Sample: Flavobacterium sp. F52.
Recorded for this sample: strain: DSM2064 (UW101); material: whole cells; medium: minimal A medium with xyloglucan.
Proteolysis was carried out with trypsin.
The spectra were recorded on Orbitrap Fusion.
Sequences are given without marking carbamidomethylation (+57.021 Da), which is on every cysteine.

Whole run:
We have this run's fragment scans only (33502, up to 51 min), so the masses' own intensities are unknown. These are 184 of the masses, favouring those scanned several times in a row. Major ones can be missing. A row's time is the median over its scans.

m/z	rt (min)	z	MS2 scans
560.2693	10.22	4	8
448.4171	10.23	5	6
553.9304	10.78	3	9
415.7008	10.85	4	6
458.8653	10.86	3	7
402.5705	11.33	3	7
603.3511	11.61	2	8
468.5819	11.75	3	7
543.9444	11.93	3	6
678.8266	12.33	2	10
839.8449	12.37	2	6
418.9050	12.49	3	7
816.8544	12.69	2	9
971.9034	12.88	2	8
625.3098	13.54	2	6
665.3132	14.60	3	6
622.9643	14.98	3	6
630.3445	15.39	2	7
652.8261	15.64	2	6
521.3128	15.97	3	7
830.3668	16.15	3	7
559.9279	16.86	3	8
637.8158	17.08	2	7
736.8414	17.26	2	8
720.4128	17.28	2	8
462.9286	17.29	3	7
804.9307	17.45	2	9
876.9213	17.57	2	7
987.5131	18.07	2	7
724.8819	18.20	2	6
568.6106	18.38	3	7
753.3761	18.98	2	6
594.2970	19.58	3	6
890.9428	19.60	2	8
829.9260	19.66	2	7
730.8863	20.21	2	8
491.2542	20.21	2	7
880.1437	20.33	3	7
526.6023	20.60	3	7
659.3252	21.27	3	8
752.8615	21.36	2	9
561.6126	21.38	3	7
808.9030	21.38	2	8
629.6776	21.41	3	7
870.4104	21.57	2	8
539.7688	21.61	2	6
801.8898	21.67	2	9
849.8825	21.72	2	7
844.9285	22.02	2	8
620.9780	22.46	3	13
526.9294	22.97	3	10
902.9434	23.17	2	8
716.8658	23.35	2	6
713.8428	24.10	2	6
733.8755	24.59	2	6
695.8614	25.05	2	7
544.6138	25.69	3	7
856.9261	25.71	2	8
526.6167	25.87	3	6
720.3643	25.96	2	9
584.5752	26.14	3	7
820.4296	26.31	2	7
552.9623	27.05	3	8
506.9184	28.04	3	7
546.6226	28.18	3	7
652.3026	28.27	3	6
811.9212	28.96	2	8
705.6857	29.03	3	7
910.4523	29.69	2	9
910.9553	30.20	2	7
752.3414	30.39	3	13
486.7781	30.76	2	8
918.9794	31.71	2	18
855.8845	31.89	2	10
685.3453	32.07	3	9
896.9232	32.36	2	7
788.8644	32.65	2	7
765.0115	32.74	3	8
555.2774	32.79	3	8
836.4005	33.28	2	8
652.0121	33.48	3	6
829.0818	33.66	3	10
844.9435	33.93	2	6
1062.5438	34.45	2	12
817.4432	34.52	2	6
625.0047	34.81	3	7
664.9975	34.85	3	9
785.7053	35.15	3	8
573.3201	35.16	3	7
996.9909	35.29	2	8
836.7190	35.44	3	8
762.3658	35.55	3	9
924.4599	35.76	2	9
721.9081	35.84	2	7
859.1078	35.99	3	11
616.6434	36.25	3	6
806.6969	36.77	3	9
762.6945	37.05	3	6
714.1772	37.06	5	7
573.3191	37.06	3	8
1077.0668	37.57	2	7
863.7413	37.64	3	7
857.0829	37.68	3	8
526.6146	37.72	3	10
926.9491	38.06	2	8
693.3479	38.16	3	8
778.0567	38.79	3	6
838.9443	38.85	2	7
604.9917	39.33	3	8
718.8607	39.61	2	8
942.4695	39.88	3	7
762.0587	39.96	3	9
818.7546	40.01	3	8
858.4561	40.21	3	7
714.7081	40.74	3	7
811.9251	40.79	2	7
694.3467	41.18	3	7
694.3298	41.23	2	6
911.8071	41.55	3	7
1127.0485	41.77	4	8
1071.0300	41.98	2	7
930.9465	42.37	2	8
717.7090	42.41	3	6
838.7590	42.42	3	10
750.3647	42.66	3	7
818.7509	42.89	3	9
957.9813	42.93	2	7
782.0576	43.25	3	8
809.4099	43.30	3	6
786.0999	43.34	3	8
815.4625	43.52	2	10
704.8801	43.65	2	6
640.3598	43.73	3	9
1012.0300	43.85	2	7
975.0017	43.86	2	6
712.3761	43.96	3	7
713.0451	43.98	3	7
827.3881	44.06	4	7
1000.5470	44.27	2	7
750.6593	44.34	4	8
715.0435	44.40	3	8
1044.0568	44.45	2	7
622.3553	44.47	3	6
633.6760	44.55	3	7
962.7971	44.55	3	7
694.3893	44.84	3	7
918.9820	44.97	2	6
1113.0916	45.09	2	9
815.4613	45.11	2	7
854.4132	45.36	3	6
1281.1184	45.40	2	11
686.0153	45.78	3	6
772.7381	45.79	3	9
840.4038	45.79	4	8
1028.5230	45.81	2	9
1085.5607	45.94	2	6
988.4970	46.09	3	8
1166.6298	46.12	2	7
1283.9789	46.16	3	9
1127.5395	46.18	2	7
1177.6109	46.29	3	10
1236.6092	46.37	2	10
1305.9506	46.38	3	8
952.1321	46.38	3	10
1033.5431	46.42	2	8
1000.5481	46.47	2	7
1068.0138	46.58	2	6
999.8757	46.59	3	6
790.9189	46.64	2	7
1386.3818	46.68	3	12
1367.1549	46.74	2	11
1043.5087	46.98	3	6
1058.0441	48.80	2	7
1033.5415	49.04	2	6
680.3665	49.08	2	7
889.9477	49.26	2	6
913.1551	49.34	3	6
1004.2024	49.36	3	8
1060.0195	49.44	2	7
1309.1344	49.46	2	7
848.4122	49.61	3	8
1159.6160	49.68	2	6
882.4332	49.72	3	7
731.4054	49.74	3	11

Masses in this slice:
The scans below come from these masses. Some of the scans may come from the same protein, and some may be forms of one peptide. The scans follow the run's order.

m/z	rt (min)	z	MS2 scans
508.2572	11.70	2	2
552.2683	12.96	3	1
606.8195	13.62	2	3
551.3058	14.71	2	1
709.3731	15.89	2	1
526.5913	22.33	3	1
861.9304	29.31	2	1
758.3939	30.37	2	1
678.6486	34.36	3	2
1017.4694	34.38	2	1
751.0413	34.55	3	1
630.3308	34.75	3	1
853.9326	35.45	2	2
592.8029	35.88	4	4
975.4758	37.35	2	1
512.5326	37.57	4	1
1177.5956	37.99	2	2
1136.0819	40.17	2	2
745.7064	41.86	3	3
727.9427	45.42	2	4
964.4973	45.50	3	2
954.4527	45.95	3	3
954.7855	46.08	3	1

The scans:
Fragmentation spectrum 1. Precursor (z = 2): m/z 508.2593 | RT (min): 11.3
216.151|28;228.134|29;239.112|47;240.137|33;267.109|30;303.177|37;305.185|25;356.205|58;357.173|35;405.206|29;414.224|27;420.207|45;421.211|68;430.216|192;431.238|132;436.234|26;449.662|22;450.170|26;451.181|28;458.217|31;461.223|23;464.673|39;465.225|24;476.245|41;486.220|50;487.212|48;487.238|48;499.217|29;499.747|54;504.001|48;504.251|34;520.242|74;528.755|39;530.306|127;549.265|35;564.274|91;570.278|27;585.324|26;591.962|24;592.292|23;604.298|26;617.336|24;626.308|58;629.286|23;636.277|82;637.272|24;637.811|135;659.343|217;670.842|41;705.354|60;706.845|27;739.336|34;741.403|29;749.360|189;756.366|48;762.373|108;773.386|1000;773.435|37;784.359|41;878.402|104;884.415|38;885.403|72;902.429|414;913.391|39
Annotated peaks: y2 +QR 303.18; y3 +Q 431.24; y4 +V 530.31; y5 +E 659.34; y6 +N 773.39; y7 +E 902.43; b3 +IEN 357.17; b4 +E 486.22; y6-NH3 756.37; y7-H2O 884.42; y7-NH3 885.40; precursor-NH3++ 499.75; internal-VQ 228.13
Proposed peptide: IENEVQQR (99%)

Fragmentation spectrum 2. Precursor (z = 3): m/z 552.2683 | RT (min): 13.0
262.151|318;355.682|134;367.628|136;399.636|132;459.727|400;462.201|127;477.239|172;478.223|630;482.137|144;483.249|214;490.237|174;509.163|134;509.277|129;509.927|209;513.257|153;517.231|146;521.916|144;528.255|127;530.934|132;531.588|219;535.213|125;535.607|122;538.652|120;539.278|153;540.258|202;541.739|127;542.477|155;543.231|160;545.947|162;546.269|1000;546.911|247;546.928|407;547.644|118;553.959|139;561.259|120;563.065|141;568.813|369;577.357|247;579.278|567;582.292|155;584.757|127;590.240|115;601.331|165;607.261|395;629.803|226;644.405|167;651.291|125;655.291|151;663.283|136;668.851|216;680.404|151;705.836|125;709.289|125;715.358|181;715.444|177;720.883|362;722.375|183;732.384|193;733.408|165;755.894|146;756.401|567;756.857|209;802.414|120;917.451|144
Annotated peaks: y2 +SR 262.15; y4 +SE 478.22; y5 +E 607.26; y10++ 579.28; y11++ +T 629.80; y5-NH3 590.24; b8-H2O 802.41; b9-H2O 917.45; precursor-H2O+++ 546.27
Proposed peptide: EPGLTHKGDIESESR (90%)
Source protein: Allantoinase (allB, A0AAC9GIA2, Flavobacterium anhuiense)

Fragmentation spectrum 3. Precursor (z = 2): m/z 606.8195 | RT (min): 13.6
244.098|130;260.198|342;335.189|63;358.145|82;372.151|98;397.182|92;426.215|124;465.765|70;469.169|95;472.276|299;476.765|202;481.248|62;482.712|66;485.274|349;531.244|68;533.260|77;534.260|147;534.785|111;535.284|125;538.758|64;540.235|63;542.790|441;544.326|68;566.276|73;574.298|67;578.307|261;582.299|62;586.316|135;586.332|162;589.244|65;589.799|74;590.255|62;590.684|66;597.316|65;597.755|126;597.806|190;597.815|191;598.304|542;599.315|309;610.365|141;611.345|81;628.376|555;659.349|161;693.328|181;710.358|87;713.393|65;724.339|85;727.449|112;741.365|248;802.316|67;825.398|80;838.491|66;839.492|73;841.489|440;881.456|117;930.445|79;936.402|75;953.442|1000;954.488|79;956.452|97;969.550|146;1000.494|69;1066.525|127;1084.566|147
Annotated peaks: y2 +LK 260.20; y4 +PD 472.28; y5 +R 628.38; y6 +V 727.45; y7 +N 841.49; y8 +Q 969.55; y8++ 485.27; y9 +D 1084.57; y9++ 542.79; y10++ +A 578.31; b4 372.15; b7 +NVR 741.37; b9 +PD 953.44; b10 +L 1066.53; y5-H2O 610.37; y5-NH3 611.35; y8-NH3++ 476.77; b5-NH3 469.17; b7-NH3 724.34; precursor-H2O++ 597.82; precursor-NH3++ 598.30
Proposed peptide: GADQNVRPDLK (99%)

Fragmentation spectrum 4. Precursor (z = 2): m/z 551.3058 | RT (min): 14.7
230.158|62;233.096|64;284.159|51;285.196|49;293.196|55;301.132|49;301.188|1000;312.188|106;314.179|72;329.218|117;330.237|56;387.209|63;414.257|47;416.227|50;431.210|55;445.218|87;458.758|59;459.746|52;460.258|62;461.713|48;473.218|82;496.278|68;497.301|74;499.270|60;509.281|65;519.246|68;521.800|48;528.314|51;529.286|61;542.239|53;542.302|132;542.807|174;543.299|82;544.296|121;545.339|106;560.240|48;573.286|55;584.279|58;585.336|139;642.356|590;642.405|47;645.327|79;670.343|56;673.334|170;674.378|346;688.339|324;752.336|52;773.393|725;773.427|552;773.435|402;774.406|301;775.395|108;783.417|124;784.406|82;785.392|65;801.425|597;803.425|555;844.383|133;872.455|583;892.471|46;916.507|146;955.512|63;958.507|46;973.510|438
Annotated peaks: y3 +PGK 301.19; y6 +GGL 528.31; y7 +G 585.34; y8 +G 642.36; y9 +M 773.39; y9++ 387.21; y10 +V 872.46; y11 +T 973.51; b3 +KTV 329.22; b4 +M 460.26; b8 688.34; b9 +L 801.43; b11 +PG 955.51; y3-NH3 284.16; b3-NH3 312.19; b5-H2O 499.27; b8-H2O 670.34; b9-H2O 783.42; b9-NH3 784.41; a9 773.44; precursor-H2O++ 542.30; precursor-H2O++ isotope 542.81
Proposed peptide: KTVMGGGGLPGK (99%)
Source protein: DNA gyrase subunit B (gyrB_2, A0A1G5EI37, Flavobacterium anhuiense)

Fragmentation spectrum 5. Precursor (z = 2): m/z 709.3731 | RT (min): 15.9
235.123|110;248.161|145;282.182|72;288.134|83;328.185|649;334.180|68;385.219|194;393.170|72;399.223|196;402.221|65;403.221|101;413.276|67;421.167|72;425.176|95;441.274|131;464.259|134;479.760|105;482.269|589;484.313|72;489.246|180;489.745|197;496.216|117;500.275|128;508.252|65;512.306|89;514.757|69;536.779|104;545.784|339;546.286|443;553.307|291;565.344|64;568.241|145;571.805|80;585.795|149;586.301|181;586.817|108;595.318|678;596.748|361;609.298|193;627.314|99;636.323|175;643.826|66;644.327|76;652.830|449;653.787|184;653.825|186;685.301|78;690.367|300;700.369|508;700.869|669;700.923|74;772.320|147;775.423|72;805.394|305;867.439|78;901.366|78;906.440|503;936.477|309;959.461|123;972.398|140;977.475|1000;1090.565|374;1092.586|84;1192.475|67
Annotated peaks: y2 +TK 248.16; y3 +H 385.22; y4 +P 482.27; y5 +A 553.31; y6 +H 690.37; y7 +D 805.39; y8 +T 906.44; y9 +A 977.48; y9++ 489.25; y10 +I 1090.57; y10++ 545.78; y11++ +V 595.32; y12++ +D 652.83; b3 +IDV 328.19; b4 +I 441.27; b5 +A 512.31; b9 936.48; b11++ +PH 585.80; b12++ +T 636.32; y4-H2O 464.26; y9-H2O 959.46; y10-H2O++ 536.78; y12-H2O++ 643.83; y12-NH3++ 644.33; b12-H2O++ 627.31; a4 413.28; a5 484.31; precursor-H2O++ 700.37; precursor-NH3++ 700.87; internal-DVIA 399.22; internal-ATDH 425.18; y9++ isotope 489.75; y10++ isotope 546.29; b11++ isotope 586.30
Proposed peptide: IDVIATDHAPHTK (99%)
Source protein: Allantoinase (allB, A0AAC9GIA2, Flavobacterium anhuiense)

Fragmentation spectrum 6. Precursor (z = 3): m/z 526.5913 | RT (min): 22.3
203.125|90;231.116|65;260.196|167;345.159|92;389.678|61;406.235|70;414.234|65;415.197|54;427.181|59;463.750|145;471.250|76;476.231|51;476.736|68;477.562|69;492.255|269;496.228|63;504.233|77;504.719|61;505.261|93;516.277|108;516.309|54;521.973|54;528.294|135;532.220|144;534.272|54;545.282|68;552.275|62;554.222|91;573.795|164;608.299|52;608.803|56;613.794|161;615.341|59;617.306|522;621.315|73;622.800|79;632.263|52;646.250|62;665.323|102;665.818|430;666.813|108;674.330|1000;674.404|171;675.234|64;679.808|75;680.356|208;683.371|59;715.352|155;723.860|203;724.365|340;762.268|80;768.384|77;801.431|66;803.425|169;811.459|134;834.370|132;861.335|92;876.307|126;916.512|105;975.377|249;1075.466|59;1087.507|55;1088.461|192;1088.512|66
Annotated peaks: y2 +LK 260.20; y6 674.40; y7 +H 811.46; y7++ 406.24; y8++ +D 463.75; y9++ +Y 545.28; y10++ +G 573.80; y11++ +S 617.31; y12++ +N 674.33; y13++ +V 723.86; b2 +MV 231.12; b3 +N 345.16; y11-H2O++ 608.30; y11-NH3++ 608.80; y12-H2O++ 665.32; y12-NH3++ 665.82; y13-NH3++ 715.35; y13++ isotope 724.37
Proposed peptide: MVNSGYDHSDVILK (99%)

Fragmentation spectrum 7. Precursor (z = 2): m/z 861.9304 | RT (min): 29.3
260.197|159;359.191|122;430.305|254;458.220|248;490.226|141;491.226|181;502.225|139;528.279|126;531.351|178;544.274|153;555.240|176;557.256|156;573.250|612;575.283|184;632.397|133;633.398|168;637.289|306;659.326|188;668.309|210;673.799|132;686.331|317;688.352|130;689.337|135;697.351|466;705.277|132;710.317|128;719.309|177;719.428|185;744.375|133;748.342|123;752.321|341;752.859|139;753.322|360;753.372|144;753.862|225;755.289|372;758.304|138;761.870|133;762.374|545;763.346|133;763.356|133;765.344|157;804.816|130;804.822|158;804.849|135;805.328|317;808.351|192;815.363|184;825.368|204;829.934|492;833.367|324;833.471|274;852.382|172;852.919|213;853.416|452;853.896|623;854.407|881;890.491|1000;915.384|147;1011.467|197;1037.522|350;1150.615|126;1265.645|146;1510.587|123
Annotated peaks: y2 +IK 260.20; y4 +AV 430.31; y5 +T 531.35; y6 +T 632.40; y7 +S 719.43; y8 +N 833.47; y9 +G 890.49; y10 +M[Oxidation] 1037.52; y11 +L 1150.62; y12 +D 1265.65; y13++ +Q 697.35; y14++ +E 761.87; b4 458.22; b5 +D 573.25; b6 +L 686.33; b7 +M[Oxidation] 833.37; y13-H2O++ 688.35; y14-H2O++ 752.86; y14-NH3++ 753.37; b5-H2O 555.24; b7-H2O 815.36; precursor-CH4SO++ 829.93; precursor-H2O++ 852.92; precursor-NH3++ 853.42
Proposed peptide: SLEQDLM[Oxidation]GNSTTAVIK (99%)

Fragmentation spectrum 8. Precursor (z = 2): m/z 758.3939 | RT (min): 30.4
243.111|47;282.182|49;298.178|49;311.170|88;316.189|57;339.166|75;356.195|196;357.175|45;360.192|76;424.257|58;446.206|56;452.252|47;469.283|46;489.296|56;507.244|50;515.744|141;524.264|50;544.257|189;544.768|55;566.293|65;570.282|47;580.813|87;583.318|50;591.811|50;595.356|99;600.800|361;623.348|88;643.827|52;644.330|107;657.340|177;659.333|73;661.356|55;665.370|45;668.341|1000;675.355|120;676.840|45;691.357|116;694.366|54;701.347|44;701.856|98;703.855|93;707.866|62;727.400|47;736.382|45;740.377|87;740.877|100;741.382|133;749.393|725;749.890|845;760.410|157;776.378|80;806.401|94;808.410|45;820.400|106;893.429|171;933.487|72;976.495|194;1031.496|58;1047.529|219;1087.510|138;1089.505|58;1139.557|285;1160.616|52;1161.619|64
Annotated peaks: y7 675.36; y8 +M 806.40; y9 +S 893.43; y10++ +H 515.74; y11 +G 1087.51; y11++ 544.26; y12++ +L 600.80; y13++ +I 657.34; y14++ +T 707.87; b3 +TTI 316.19; b6 +LGH 623.35; b3-H2O 298.18; a6 595.36; precursor-H2O++ 749.39; precursor-H2O++ isotope 749.89
Proposed peptide: TTILGHSMGGMLAAR (99%)

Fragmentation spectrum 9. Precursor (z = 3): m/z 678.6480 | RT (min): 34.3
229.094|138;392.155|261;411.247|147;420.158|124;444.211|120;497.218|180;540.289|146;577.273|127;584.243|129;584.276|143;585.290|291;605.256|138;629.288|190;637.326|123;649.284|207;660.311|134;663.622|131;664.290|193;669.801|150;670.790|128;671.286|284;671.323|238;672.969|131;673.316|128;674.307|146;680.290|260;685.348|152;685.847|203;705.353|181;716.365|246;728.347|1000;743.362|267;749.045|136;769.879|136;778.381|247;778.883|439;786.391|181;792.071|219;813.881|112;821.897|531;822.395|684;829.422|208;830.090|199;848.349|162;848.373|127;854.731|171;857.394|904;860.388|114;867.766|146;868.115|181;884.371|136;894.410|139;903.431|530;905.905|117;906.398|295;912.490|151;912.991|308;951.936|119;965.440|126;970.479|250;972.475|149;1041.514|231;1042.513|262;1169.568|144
Annotated peaks: y3 +HVR 411.25; y4 +E 540.29; y5 +M 671.32; y6 +G 728.35; y7 +E 857.39; y8 +L 970.48; y9 +A 1041.51; y10 +Q 1169.57; y10++ 585.29; y12++ +SI 685.35; y14++ +AD 778.38; y15++ +S 821.90; y16++ +Y 903.43; b2 +NN 229.09; b3 +Y 392.16; y17-NH3++ 951.94; b8-NH3 848.35; precursor-NH3+++ 672.97; internal-DSIQ 444.21; internal-MEHV 497.22; y12++ isotope 685.85; y14++ isotope 778.88; y15++ isotope 822.40; y9 isotope 1042.51
Proposed peptide: NNYSADSIQALEGMEHVR (99%)
Source protein: DNA gyrase subunit B (gyrB_2, A0A1G5EI37, Flavobacterium anhuiense)

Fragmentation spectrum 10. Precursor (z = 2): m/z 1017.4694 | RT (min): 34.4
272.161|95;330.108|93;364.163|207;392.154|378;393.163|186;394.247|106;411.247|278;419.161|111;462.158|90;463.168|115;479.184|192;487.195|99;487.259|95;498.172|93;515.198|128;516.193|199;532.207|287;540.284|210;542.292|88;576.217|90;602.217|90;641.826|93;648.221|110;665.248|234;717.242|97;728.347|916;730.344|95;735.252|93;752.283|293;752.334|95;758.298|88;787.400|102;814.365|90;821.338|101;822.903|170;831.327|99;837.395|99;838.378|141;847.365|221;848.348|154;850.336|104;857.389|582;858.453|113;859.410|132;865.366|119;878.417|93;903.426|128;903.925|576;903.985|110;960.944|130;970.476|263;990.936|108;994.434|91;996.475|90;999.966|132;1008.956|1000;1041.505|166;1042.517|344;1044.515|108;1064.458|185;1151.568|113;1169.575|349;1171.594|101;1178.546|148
The same neutral mass as scan 9, at another charge and at about the same time. The peaks in common include that scan's y3, y4, y6, y7, y8, y9, y10 and y16++.
Annotated peaks: y3 +HVR 411.25; y4 +E 540.28; y6 +GM 728.35; y7 +E 857.39; y8 +L 970.48; y9 +A 1041.51; y10 +Q 1169.58; y11++ +I 641.83; y16++ 903.43; b3 +NNY 392.15; b4 +S 479.18; b6 +AD 665.25; b7 +S 752.28; b8 +I 865.37; b10 +QA 1064.46; y10-H2O 1151.57; b4-NH3 462.16; b5-H2O 532.21; b6-NH3 648.22; b7-NH3 735.25; b8-H2O 847.37; b8-NH3 848.35; a3 364.16; precursor-NH3++ 1008.96
Proposed peptide: NNYSADSIQALEGMEHVR (99%)
Source protein: DNA gyrase subunit B (gyrB_2, A0A1G5EI37, Flavobacterium anhuiense)

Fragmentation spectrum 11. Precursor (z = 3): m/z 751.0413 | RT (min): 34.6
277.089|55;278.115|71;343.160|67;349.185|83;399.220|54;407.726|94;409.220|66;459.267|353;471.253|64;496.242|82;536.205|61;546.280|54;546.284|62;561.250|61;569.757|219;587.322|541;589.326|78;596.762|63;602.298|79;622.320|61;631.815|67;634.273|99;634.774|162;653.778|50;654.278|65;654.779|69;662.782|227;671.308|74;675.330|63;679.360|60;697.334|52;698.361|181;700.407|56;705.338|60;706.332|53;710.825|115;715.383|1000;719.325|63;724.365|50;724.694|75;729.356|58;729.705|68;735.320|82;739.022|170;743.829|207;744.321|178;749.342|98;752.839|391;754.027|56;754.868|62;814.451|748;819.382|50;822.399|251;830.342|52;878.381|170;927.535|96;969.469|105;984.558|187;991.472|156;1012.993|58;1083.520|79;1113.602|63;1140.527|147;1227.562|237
Annotated peaks: y4 459.27; y5 +Q 587.32; y6 +Q 715.38; y7 +V 814.45; y7++ 407.73; y8 +L 927.54; y9 +G 984.56; y10 +E 1113.60; b3 +DLN 343.16; b4 +K 471.25; b6 +YD 749.34; b7 +E 878.38; b8 +L 991.47; b8++ 496.24; b9++ +M[Oxidation] 569.76; b10++ +E 634.27; b11++ +G 662.78; b12++ +L 719.33; y6-NH3 698.36; y7-NH3++ 399.22; y11-NH3++ 622.32; b9-NH3++ 561.25; b11-H2O++ 653.78; b11-NH3++ 654.28; b12-NH3++ 710.83; precursor-CH4SO+++ 729.71; b11-NH3++ isotope 654.78
Proposed peptide: DLNKYDELM[Oxidation]EGLVQQGINR (99%)

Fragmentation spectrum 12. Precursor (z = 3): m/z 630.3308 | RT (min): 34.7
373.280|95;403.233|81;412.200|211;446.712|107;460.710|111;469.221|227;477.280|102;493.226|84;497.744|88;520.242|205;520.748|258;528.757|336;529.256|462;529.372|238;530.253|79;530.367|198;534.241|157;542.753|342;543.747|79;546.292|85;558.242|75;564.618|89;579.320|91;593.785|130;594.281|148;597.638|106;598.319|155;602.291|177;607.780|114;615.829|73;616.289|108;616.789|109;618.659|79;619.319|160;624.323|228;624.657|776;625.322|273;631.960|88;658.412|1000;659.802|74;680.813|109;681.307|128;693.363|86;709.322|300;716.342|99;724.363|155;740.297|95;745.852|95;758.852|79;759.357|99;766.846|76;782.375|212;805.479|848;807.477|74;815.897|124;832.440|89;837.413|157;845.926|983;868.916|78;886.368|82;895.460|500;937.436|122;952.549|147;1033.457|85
Annotated peaks: y3 +LIK 373.28; y5 +GV 529.37; y6 +E 658.41; y7 +F 805.48; y8 +F 952.55; y12++ 724.36; y14++ +KD 845.93; y15++ +V 895.46; b5 579.32; b7++ +ED 412.20; b8 +N 937.44; b8++ 469.22; b9++ +F 542.75; b10++ +F 616.29; b11++ +E 680.81; b12++ +G 709.32; b13++ +V 758.85; y14-NH3++ 837.41; b8-NH3++ 460.71; b9-NH3++ 534.24; b10-NH3++ 607.78; precursor-H2O+++ 624.32; precursor-NH3+++ 624.66; b10++ isotope 616.79; b13++ isotope 759.36
Proposed peptide: VVKDHEDNFFEGVLIK (99%)

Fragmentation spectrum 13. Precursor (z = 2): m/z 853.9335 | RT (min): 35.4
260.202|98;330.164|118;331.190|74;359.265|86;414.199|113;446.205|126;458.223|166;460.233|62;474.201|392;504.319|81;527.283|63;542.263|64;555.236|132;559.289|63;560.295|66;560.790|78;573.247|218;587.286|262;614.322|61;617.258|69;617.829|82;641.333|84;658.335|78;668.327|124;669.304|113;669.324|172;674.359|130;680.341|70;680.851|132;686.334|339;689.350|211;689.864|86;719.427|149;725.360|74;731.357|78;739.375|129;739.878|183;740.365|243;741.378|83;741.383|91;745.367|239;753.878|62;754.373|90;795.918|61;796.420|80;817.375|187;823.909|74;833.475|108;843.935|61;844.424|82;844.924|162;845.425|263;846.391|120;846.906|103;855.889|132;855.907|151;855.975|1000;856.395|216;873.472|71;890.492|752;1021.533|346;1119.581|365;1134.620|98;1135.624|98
Compared with scan 7, the neutral mass is about 15.99 Da lighter. The peaks in common include that scan's b4, b5, b6, y7, y8 and y9. Shifted by that mass, divided by the ion's charge: that scan's b7 to 817.38, y10 to 1021.53, y11 to 1134.62, y13++ to 689.35, y14++ to 753.88.
Annotated peaks: y3 +VIK 359.27; y7 719.43; y8 +N 833.48; y9 +G 890.49; y10 +M 1021.53; y11 +L 1134.62; y13++ +QD 689.35; y14++ +E 753.88; b3 +SLE 330.16; b4 +Q 458.22; b5 +D 573.25; b6 +L 686.33; b7 +M 817.38; y9-NH3 873.47; y11-NH3++ 559.29; y13-H2O++ 680.34; y13-NH3++ 680.85; y14-NH3++ 745.37; b5-H2O 555.24; b6-H2O 668.33; b6-NH3 669.30; b8-H2O 856.40; a6 658.34; precursor-H2O++ 844.92; precursor-NH3++ 845.43; y14++ isotope 754.37; y11 isotope 1135.62
Proposed peptide: SLEQDLMGNSTTAVIK (99%)

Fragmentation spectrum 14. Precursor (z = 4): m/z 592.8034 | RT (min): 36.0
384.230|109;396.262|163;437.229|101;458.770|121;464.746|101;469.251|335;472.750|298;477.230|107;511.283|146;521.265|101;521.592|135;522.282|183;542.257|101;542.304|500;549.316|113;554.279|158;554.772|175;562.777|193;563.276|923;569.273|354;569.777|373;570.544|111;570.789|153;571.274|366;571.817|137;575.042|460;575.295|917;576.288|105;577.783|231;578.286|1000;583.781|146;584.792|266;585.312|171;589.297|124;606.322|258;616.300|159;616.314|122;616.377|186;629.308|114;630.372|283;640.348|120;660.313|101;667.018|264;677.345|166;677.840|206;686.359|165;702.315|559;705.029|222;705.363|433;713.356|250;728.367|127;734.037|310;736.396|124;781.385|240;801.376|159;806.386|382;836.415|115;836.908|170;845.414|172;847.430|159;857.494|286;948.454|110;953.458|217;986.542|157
Annotated peaks: y4 469.25; y6 +AH 677.35; y7 +E 806.39; y8 +F 953.46; y8++ 477.23; y14++ 781.39; y14+++ 521.27; y15++ +Q 845.41; y18+++ +PLV 667.02; y20+++ +GG 705.03; y21+++ +S 734.04; y22++++ +P 575.04; b10++ 472.75; y6-NH3 660.31; y10-H2O++ 569.27; y15-H2O++ 836.42; y15-NH3++ 836.91; y10-H2O++ isotope 569.78; y22++++ isotope 575.30; y20+++ isotope 705.36
Proposed peptide: APSGGPLVQHAVVAMFEAHHQGK (99%)
Source protein: Allantoinase (allB, A0AAC9GIA2, Flavobacterium anhuiense)

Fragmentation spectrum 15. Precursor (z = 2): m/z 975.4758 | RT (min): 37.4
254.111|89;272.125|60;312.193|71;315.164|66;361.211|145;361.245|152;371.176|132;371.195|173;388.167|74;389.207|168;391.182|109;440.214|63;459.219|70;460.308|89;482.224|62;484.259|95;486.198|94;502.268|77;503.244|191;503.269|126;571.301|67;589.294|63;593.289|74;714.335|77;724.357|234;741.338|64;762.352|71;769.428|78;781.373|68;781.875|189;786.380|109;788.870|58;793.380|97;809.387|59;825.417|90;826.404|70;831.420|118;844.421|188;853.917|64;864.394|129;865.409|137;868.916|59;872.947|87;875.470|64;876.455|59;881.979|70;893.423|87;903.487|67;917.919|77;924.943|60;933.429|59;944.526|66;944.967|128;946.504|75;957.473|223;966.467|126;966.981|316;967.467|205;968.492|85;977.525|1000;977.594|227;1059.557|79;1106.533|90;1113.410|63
Annotated peaks: y7 793.38; y8 +A 864.39; y10 +EI 1106.53; y13++ +PLM 724.36; y14++ +N 781.37; y17++ +STV 924.94; b4 389.21; b5 +N 503.24; b8 +PLM 844.42; b3-H2O 272.13; b4-H2O 371.20; b8-H2O 826.40; precursor-H2O++ 966.47; precursor-NH3++ 966.98; internal-TVN 315.16
Proposed peptide: TSTVNPLMEIANSSQTEK (90%)
Source protein: TonB-dependent Receptor Plug Domain protein (BB050_03229, A0AAC9GJH4, Flavobacterium anhuiense)
Apparently also in the isolation window: GMISLSTNEAADNVSVTLK (2+), giving y3 361.25; y4 460.31; b5 502.27; b9 933.43

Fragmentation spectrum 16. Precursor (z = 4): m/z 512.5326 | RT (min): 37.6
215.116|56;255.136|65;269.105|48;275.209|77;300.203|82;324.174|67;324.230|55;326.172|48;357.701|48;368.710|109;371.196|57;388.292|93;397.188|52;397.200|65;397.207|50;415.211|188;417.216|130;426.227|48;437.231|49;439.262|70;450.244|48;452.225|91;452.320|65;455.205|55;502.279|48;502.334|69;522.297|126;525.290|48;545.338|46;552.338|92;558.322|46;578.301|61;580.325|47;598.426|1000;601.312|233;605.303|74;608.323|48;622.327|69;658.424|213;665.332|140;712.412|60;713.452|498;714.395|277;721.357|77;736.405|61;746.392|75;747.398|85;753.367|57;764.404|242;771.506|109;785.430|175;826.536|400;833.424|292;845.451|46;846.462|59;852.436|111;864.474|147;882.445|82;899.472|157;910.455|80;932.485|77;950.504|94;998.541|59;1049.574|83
Annotated peaks: y3 +HMK 415.21; y5 +SV 601.31; y6 +L 714.40; y6++ 357.70; y7 +A 785.43; y8 +N 899.47; y8++ 450.24; y9 +V 998.54; b9 764.40; b11 +VS 950.50; b12 +V 1049.57; b12++ 525.29; y3-H2O 397.20; y8-NH3 882.45; b9-H2O 746.39; b11-H2O 932.49; a9 736.41; internal-SVHM 455.21
Proposed peptide: VSGGLHGVGVSVVNALSVHMK (90%)
Source protein: DNA gyrase subunit B (gyrB_2, A0A1G5EI37, Flavobacterium anhuiense)

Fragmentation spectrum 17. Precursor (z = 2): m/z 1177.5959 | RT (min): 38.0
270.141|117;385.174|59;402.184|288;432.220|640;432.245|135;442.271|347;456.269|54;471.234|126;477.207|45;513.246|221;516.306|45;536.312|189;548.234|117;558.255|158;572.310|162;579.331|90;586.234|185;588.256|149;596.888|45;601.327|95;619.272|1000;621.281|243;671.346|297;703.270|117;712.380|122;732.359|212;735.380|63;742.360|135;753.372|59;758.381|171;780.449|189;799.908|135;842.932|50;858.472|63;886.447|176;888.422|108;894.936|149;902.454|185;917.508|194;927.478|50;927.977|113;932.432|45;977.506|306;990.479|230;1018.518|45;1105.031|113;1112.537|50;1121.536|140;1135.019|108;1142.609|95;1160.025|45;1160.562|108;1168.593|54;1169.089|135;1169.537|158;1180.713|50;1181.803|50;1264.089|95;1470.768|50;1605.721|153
Annotated peaks: y4 442.27; y5 +H 579.33; y18++ 927.48; b3 +SQW 402.18; b6 +VGI 671.35; b7 +S 758.38; b9 +GA 886.45; b11 +PE 1112.54; precursor-H2O++ 1168.59; precursor-NH3++ 1169.09
Proposed peptide: SQWVGISGAPETQSFSIHGPLR (90%)

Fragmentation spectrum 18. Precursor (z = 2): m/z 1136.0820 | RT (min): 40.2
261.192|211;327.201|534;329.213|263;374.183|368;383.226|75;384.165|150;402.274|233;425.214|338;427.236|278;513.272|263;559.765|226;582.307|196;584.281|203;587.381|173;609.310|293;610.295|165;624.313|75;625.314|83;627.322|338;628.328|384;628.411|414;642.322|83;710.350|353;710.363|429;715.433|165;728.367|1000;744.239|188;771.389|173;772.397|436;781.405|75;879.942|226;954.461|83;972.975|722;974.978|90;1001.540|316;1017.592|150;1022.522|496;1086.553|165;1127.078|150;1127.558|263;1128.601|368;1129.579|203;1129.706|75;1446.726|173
Annotated peaks: y4 402.27; y7 +EAI 715.43; y14 1446.73; y15++ +P 772.40; y17++ +NT 879.94; y18++ +W 972.98; y19++ +V 1022.52; b3 +NLV 327.20; b4 +W 513.27; b5 +N 627.32; b6 +T 728.37; b8 +PE 954.46; b5-H2O 609.31; b5-NH3 610.30; b6-H2O 710.36; precursor-H2O++ 1127.08; precursor-NH3++ 1127.56
Proposed peptide: NLVWNTPESNVNTSEAIAALK (90%)

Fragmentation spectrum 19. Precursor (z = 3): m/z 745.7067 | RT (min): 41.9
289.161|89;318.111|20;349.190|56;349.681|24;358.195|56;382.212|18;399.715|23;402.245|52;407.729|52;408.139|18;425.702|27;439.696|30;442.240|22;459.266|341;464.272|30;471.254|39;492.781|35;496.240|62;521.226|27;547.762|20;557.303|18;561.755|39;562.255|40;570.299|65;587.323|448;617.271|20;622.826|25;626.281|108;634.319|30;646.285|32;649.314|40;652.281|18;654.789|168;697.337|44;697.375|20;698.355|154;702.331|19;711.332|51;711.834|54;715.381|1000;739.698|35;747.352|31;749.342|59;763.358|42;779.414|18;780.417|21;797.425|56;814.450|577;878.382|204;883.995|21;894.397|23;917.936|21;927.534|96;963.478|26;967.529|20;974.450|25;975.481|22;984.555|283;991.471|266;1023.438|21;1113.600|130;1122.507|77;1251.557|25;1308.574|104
Against scan 11, the neutral mass is about 16.00 Da lighter. Shared peaks include that scan's y4, y5, y6, y7, y7++, y8, y9 and y10. Moved by the same mass, divided by the ion's charge: that scan's b9++ to 561.76, b10++ to 626.28, b11++ to 654.79, b12++ to 711.33.
Annotated peaks: y2 +NR 289.16; y3 +I 402.25; y4 +G 459.27; y5 +Q 587.32; y6 +Q 715.38; y6++ 358.20; y7 +V 814.45; y7++ 407.73; y8 +L 927.53; y8++ 464.27; y9 +G 984.56; y9++ 492.78; y10 +E 1113.60; y10++ 557.30; y11++ +M 622.83; b4 471.25; b5 +Y 634.32; b6 +D 749.34; b7 +E 878.38; b7++ 439.70; b8 +L 991.47; b8++ 496.24; b9 +M 1122.51; b9++ 561.76; b10 +E 1251.56; b10++ 626.28; b11 +G 1308.57; b11++ 654.79; b12++ +L 711.33; y4-NH3 442.24; y5-NH3 570.30; y6-NH3 698.36; y6-NH3++ 349.68; y7-NH3 797.43; y9-NH3 967.53; b8-NH3 974.45; b10-H2O++ 617.27; b12-H2O++ 702.33; a8 963.48; precursor-H2O+++ 739.70; internal-MEG 318.11; internal-YDE 408.14; internal-YDEL 521.23; b9++ isotope 562.26; b12++ isotope 711.83
Proposed peptide: DLNKYDELMEGLVQQGINR (99%)

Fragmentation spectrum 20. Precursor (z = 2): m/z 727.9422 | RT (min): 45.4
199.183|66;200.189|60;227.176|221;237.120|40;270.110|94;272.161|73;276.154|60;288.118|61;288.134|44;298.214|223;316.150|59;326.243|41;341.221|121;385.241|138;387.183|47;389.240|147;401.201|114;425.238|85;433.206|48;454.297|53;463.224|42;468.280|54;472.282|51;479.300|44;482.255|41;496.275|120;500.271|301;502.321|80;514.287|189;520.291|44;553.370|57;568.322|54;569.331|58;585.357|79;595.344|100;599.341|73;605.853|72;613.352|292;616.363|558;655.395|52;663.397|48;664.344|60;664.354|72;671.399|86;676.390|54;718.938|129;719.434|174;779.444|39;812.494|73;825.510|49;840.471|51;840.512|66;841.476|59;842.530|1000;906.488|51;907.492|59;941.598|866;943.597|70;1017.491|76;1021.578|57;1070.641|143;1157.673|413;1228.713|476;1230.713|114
Annotated peaks: y2 +EK 276.15; y3 +I 389.24; y4 +L 502.32; y5 +N 616.36; y7 +LI 842.53; y8 +V 941.60; y9 +E 1070.64; y10 +S 1157.67; y11 +A 1228.71; y12++ +L 671.40; b2 +LL 227.18; b3 +A 298.21; b4 +S 385.24; b5 +E 514.29; b6 +V 613.35; y5-NH3 599.34; y7-NH3 825.51; y11-H2O++ 605.85; b5-H2O 496.28; b6-H2O 595.34; a2 199.18; a6 585.36; precursor-H2O++ 718.94; precursor-NH3++ 719.43; internal-ASE-H2O 270.11; internal-LAS 272.16; internal-ASE 288.12; internal-SEV 316.15; internal-VLI 326.24; internal-ASEV 387.18; internal-LASE 401.20; internal-LINL 454.30
Proposed peptide: LLASEVLINLIEK (99%)

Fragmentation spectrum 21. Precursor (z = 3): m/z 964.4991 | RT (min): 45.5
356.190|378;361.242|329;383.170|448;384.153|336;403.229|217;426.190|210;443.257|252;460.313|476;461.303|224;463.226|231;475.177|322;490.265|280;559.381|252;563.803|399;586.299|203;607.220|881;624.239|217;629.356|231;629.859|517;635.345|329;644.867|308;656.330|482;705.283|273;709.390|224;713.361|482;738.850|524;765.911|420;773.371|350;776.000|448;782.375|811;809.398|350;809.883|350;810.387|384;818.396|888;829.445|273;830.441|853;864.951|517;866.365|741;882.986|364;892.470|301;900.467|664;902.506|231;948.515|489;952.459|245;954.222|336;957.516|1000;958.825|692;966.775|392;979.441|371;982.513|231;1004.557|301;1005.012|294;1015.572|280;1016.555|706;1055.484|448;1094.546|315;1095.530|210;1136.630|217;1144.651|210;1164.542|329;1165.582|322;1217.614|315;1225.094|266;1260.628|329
Annotated peaks: y3 +TIK 361.24; y4 +V 460.31; y5 +V 559.38; y8 +DLD 902.51; y9 +N 1016.56; y11++ +LQ 629.36; y15++ 829.45; y16++ +A 864.95; y17++ +A 900.47; b6 624.24; b8 +LE 866.37; b9 +I 979.44; y8-NH3++ 443.26; y10-H2O++ 563.80; y18-NH3++ 948.52; y19-H2O++ 1004.56; b6-NH3 607.22; precursor-NH3+++ 958.83; internal-LQN 356.19
Proposed peptide: SGMANYLEIIAAQNSALQNDLDVVTIK (90%)

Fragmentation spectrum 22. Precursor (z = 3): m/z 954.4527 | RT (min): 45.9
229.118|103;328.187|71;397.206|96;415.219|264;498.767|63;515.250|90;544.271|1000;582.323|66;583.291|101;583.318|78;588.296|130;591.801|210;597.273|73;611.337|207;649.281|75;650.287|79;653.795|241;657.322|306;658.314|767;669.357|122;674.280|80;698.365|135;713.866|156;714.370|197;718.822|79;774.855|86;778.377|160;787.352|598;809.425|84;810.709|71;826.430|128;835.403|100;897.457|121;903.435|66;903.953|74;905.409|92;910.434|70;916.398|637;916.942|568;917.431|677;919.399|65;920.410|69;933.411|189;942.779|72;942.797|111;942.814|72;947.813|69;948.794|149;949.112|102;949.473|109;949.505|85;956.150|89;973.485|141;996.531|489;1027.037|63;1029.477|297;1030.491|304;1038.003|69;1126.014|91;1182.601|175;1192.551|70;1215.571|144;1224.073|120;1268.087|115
Annotated peaks: y5 544.27; y6 +N 658.31; y7 +E 787.35; y8 +E 916.40; y9 +L 1029.48; y9++ 515.25; y10 +Y 1192.55; y11++ +N 653.80; y13++ +LE 774.86; y16++ +GEM 933.41; y20++ 1126.01; y22++ +PV 1224.07; b2 +EV 229.12; b3 +V 328.19; b4 +S 415.22; b6 +PV 611.34; b7 +S 698.37; b8 +Q 826.43; b9 +A 897.46; b10 +V 996.53; b12 +GE 1182.60; y22-NH3++ 1215.57; b4-H2O 397.21; precursor-NH3+++ 948.79; internal-PVSQAV 582.32
Proposed peptide: EVVSPVSQAVGEMLENYLEENPNDAK (98%)
Source protein: DNA gyrase subunit B (gyrB_2, A0A1G5EI37, Flavobacterium anhuiense)

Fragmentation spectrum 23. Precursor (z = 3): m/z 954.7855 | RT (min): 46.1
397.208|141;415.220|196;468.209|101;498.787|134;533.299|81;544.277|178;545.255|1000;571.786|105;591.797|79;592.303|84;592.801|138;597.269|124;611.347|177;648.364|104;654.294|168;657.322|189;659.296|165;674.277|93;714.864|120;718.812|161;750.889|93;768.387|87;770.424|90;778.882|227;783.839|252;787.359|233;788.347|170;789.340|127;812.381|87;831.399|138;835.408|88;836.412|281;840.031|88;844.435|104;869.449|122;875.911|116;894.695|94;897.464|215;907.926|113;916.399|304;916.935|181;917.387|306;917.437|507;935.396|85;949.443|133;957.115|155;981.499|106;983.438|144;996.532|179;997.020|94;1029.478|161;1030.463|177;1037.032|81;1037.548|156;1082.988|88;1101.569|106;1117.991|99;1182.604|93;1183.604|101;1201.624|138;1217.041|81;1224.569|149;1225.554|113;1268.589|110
Relative to scan 22, the neutral mass is about 1.00 Da heavier. The peaks in common include that scan's b4, b6, b9, b10 and b12. Shifted by that mass, divided by the ion's charge: scan 22's y7 to 788.35, y8 to 917.39, y9 to 1030.46, y11++ to 654.29, y22++ to 1224.57.
Annotated peaks: y5 545.26; y6 +N 659.30; y7 +E 788.35; y8 +E 917.39; y9 +L 1030.46; y10++ +Y 597.27; y11++ +N 654.29; y12++ +E 718.81; y17++ 983.44; y19++ +QA 1082.99; y22++ +PVS 1224.57; b4 415.22; b6 +PV 611.35; b9 +SQA 897.46; b10 +V 996.53; b12 +GE 1182.60; y20-NH3++ 1117.99; b4-H2O 397.21; b12 isotope 1183.60
Proposed peptide: EVVSPVSQAVGEMLENYLEENPN[Deamidated]DAK (60%); or EVVSPVSQAVGEMLENYLEEN[Deamidated]PNDAK (10%)
Source protein: DNA gyrase subunit B (gyrB_2, A0A1G5EI37, Flavobacterium anhuiense), if the peptide is right

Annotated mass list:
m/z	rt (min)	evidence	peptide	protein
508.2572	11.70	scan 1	IENEVQQR	-
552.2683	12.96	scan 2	EPGLTHKGDIESESR	allB
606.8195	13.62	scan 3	GADQNVRPDLK	-
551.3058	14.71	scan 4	KTVMGGGGLPGK	DNA gyrase subunit B (A0A1G5EI37)
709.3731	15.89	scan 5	IDVIATDHAPHTK	allB
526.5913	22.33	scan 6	MVNSGYDHSDVILK	-
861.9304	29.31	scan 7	SLEQDLM[Oxidation]GNSTTAVIK	-
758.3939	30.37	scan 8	TTILGHSMGGMLAAR	-
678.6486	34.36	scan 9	NNYSADSIQALEGMEHVR	DNA gyrase subunit B (A0A1G5EI37)
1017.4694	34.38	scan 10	NNYSADSIQALEGMEHVR	DNA gyrase subunit B (A0A1G5EI37)
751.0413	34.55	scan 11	DLNKYDELM[Oxidation]EGLVQQGINR	-
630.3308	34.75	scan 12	VVKDHEDNFFEGVLIK	-
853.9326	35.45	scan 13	SLEQDLMGNSTTAVIK	-
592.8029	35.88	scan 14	APSGGPLVQHAVVAMFEAHHQGK	allB
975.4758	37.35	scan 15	TSTVNPLMEIANSSQTEK	TonB-dependent Receptor Plug Domain protein (A0AAC9GJH4)
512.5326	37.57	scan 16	VSGGLHGVGVSVVNALSVHMK	DNA gyrase subunit B (A0A1G5EI37)
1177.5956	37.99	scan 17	SQWVGISGAPETQSFSIHGPLR	-
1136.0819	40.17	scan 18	NLVWNTPESNVNTSEAIAALK	-
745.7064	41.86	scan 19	DLNKYDELMEGLVQQGINR	-
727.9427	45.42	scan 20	LLASEVLINLIEK	-
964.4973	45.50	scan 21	SGMANYLEIIAAQNSALQNDLDVVTIK	-
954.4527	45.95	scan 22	EVVSPVSQAVGEMLENYLEENPNDAK	DNA gyrase subunit B (A0A1G5EI37)
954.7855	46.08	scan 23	EVVSPVSQAVGEMLENYLEENPN[Deamidated]DAK (uncertain)	DNA gyrase subunit B (A0A1G5EI37), if the peptide is right

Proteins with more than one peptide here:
- Scans 2, 5 and 14: 3 peptides of Allantoinase (allB, A0AAC9GIA2, Flavobacterium anhuiense). These scans cover residues 66-80, 305-317 and 327-349 of its 446 residues.
- Scans 4, 9, 10, 16 and 22: 4 peptides of DNA gyrase subunit B (gyrB_2, A0A1G5EI37, Flavobacterium anhuiense). These scans cover residues 8-25, 115-135, 354-379 and 405-416 of its 646 residues. Scan 23 may belong here too.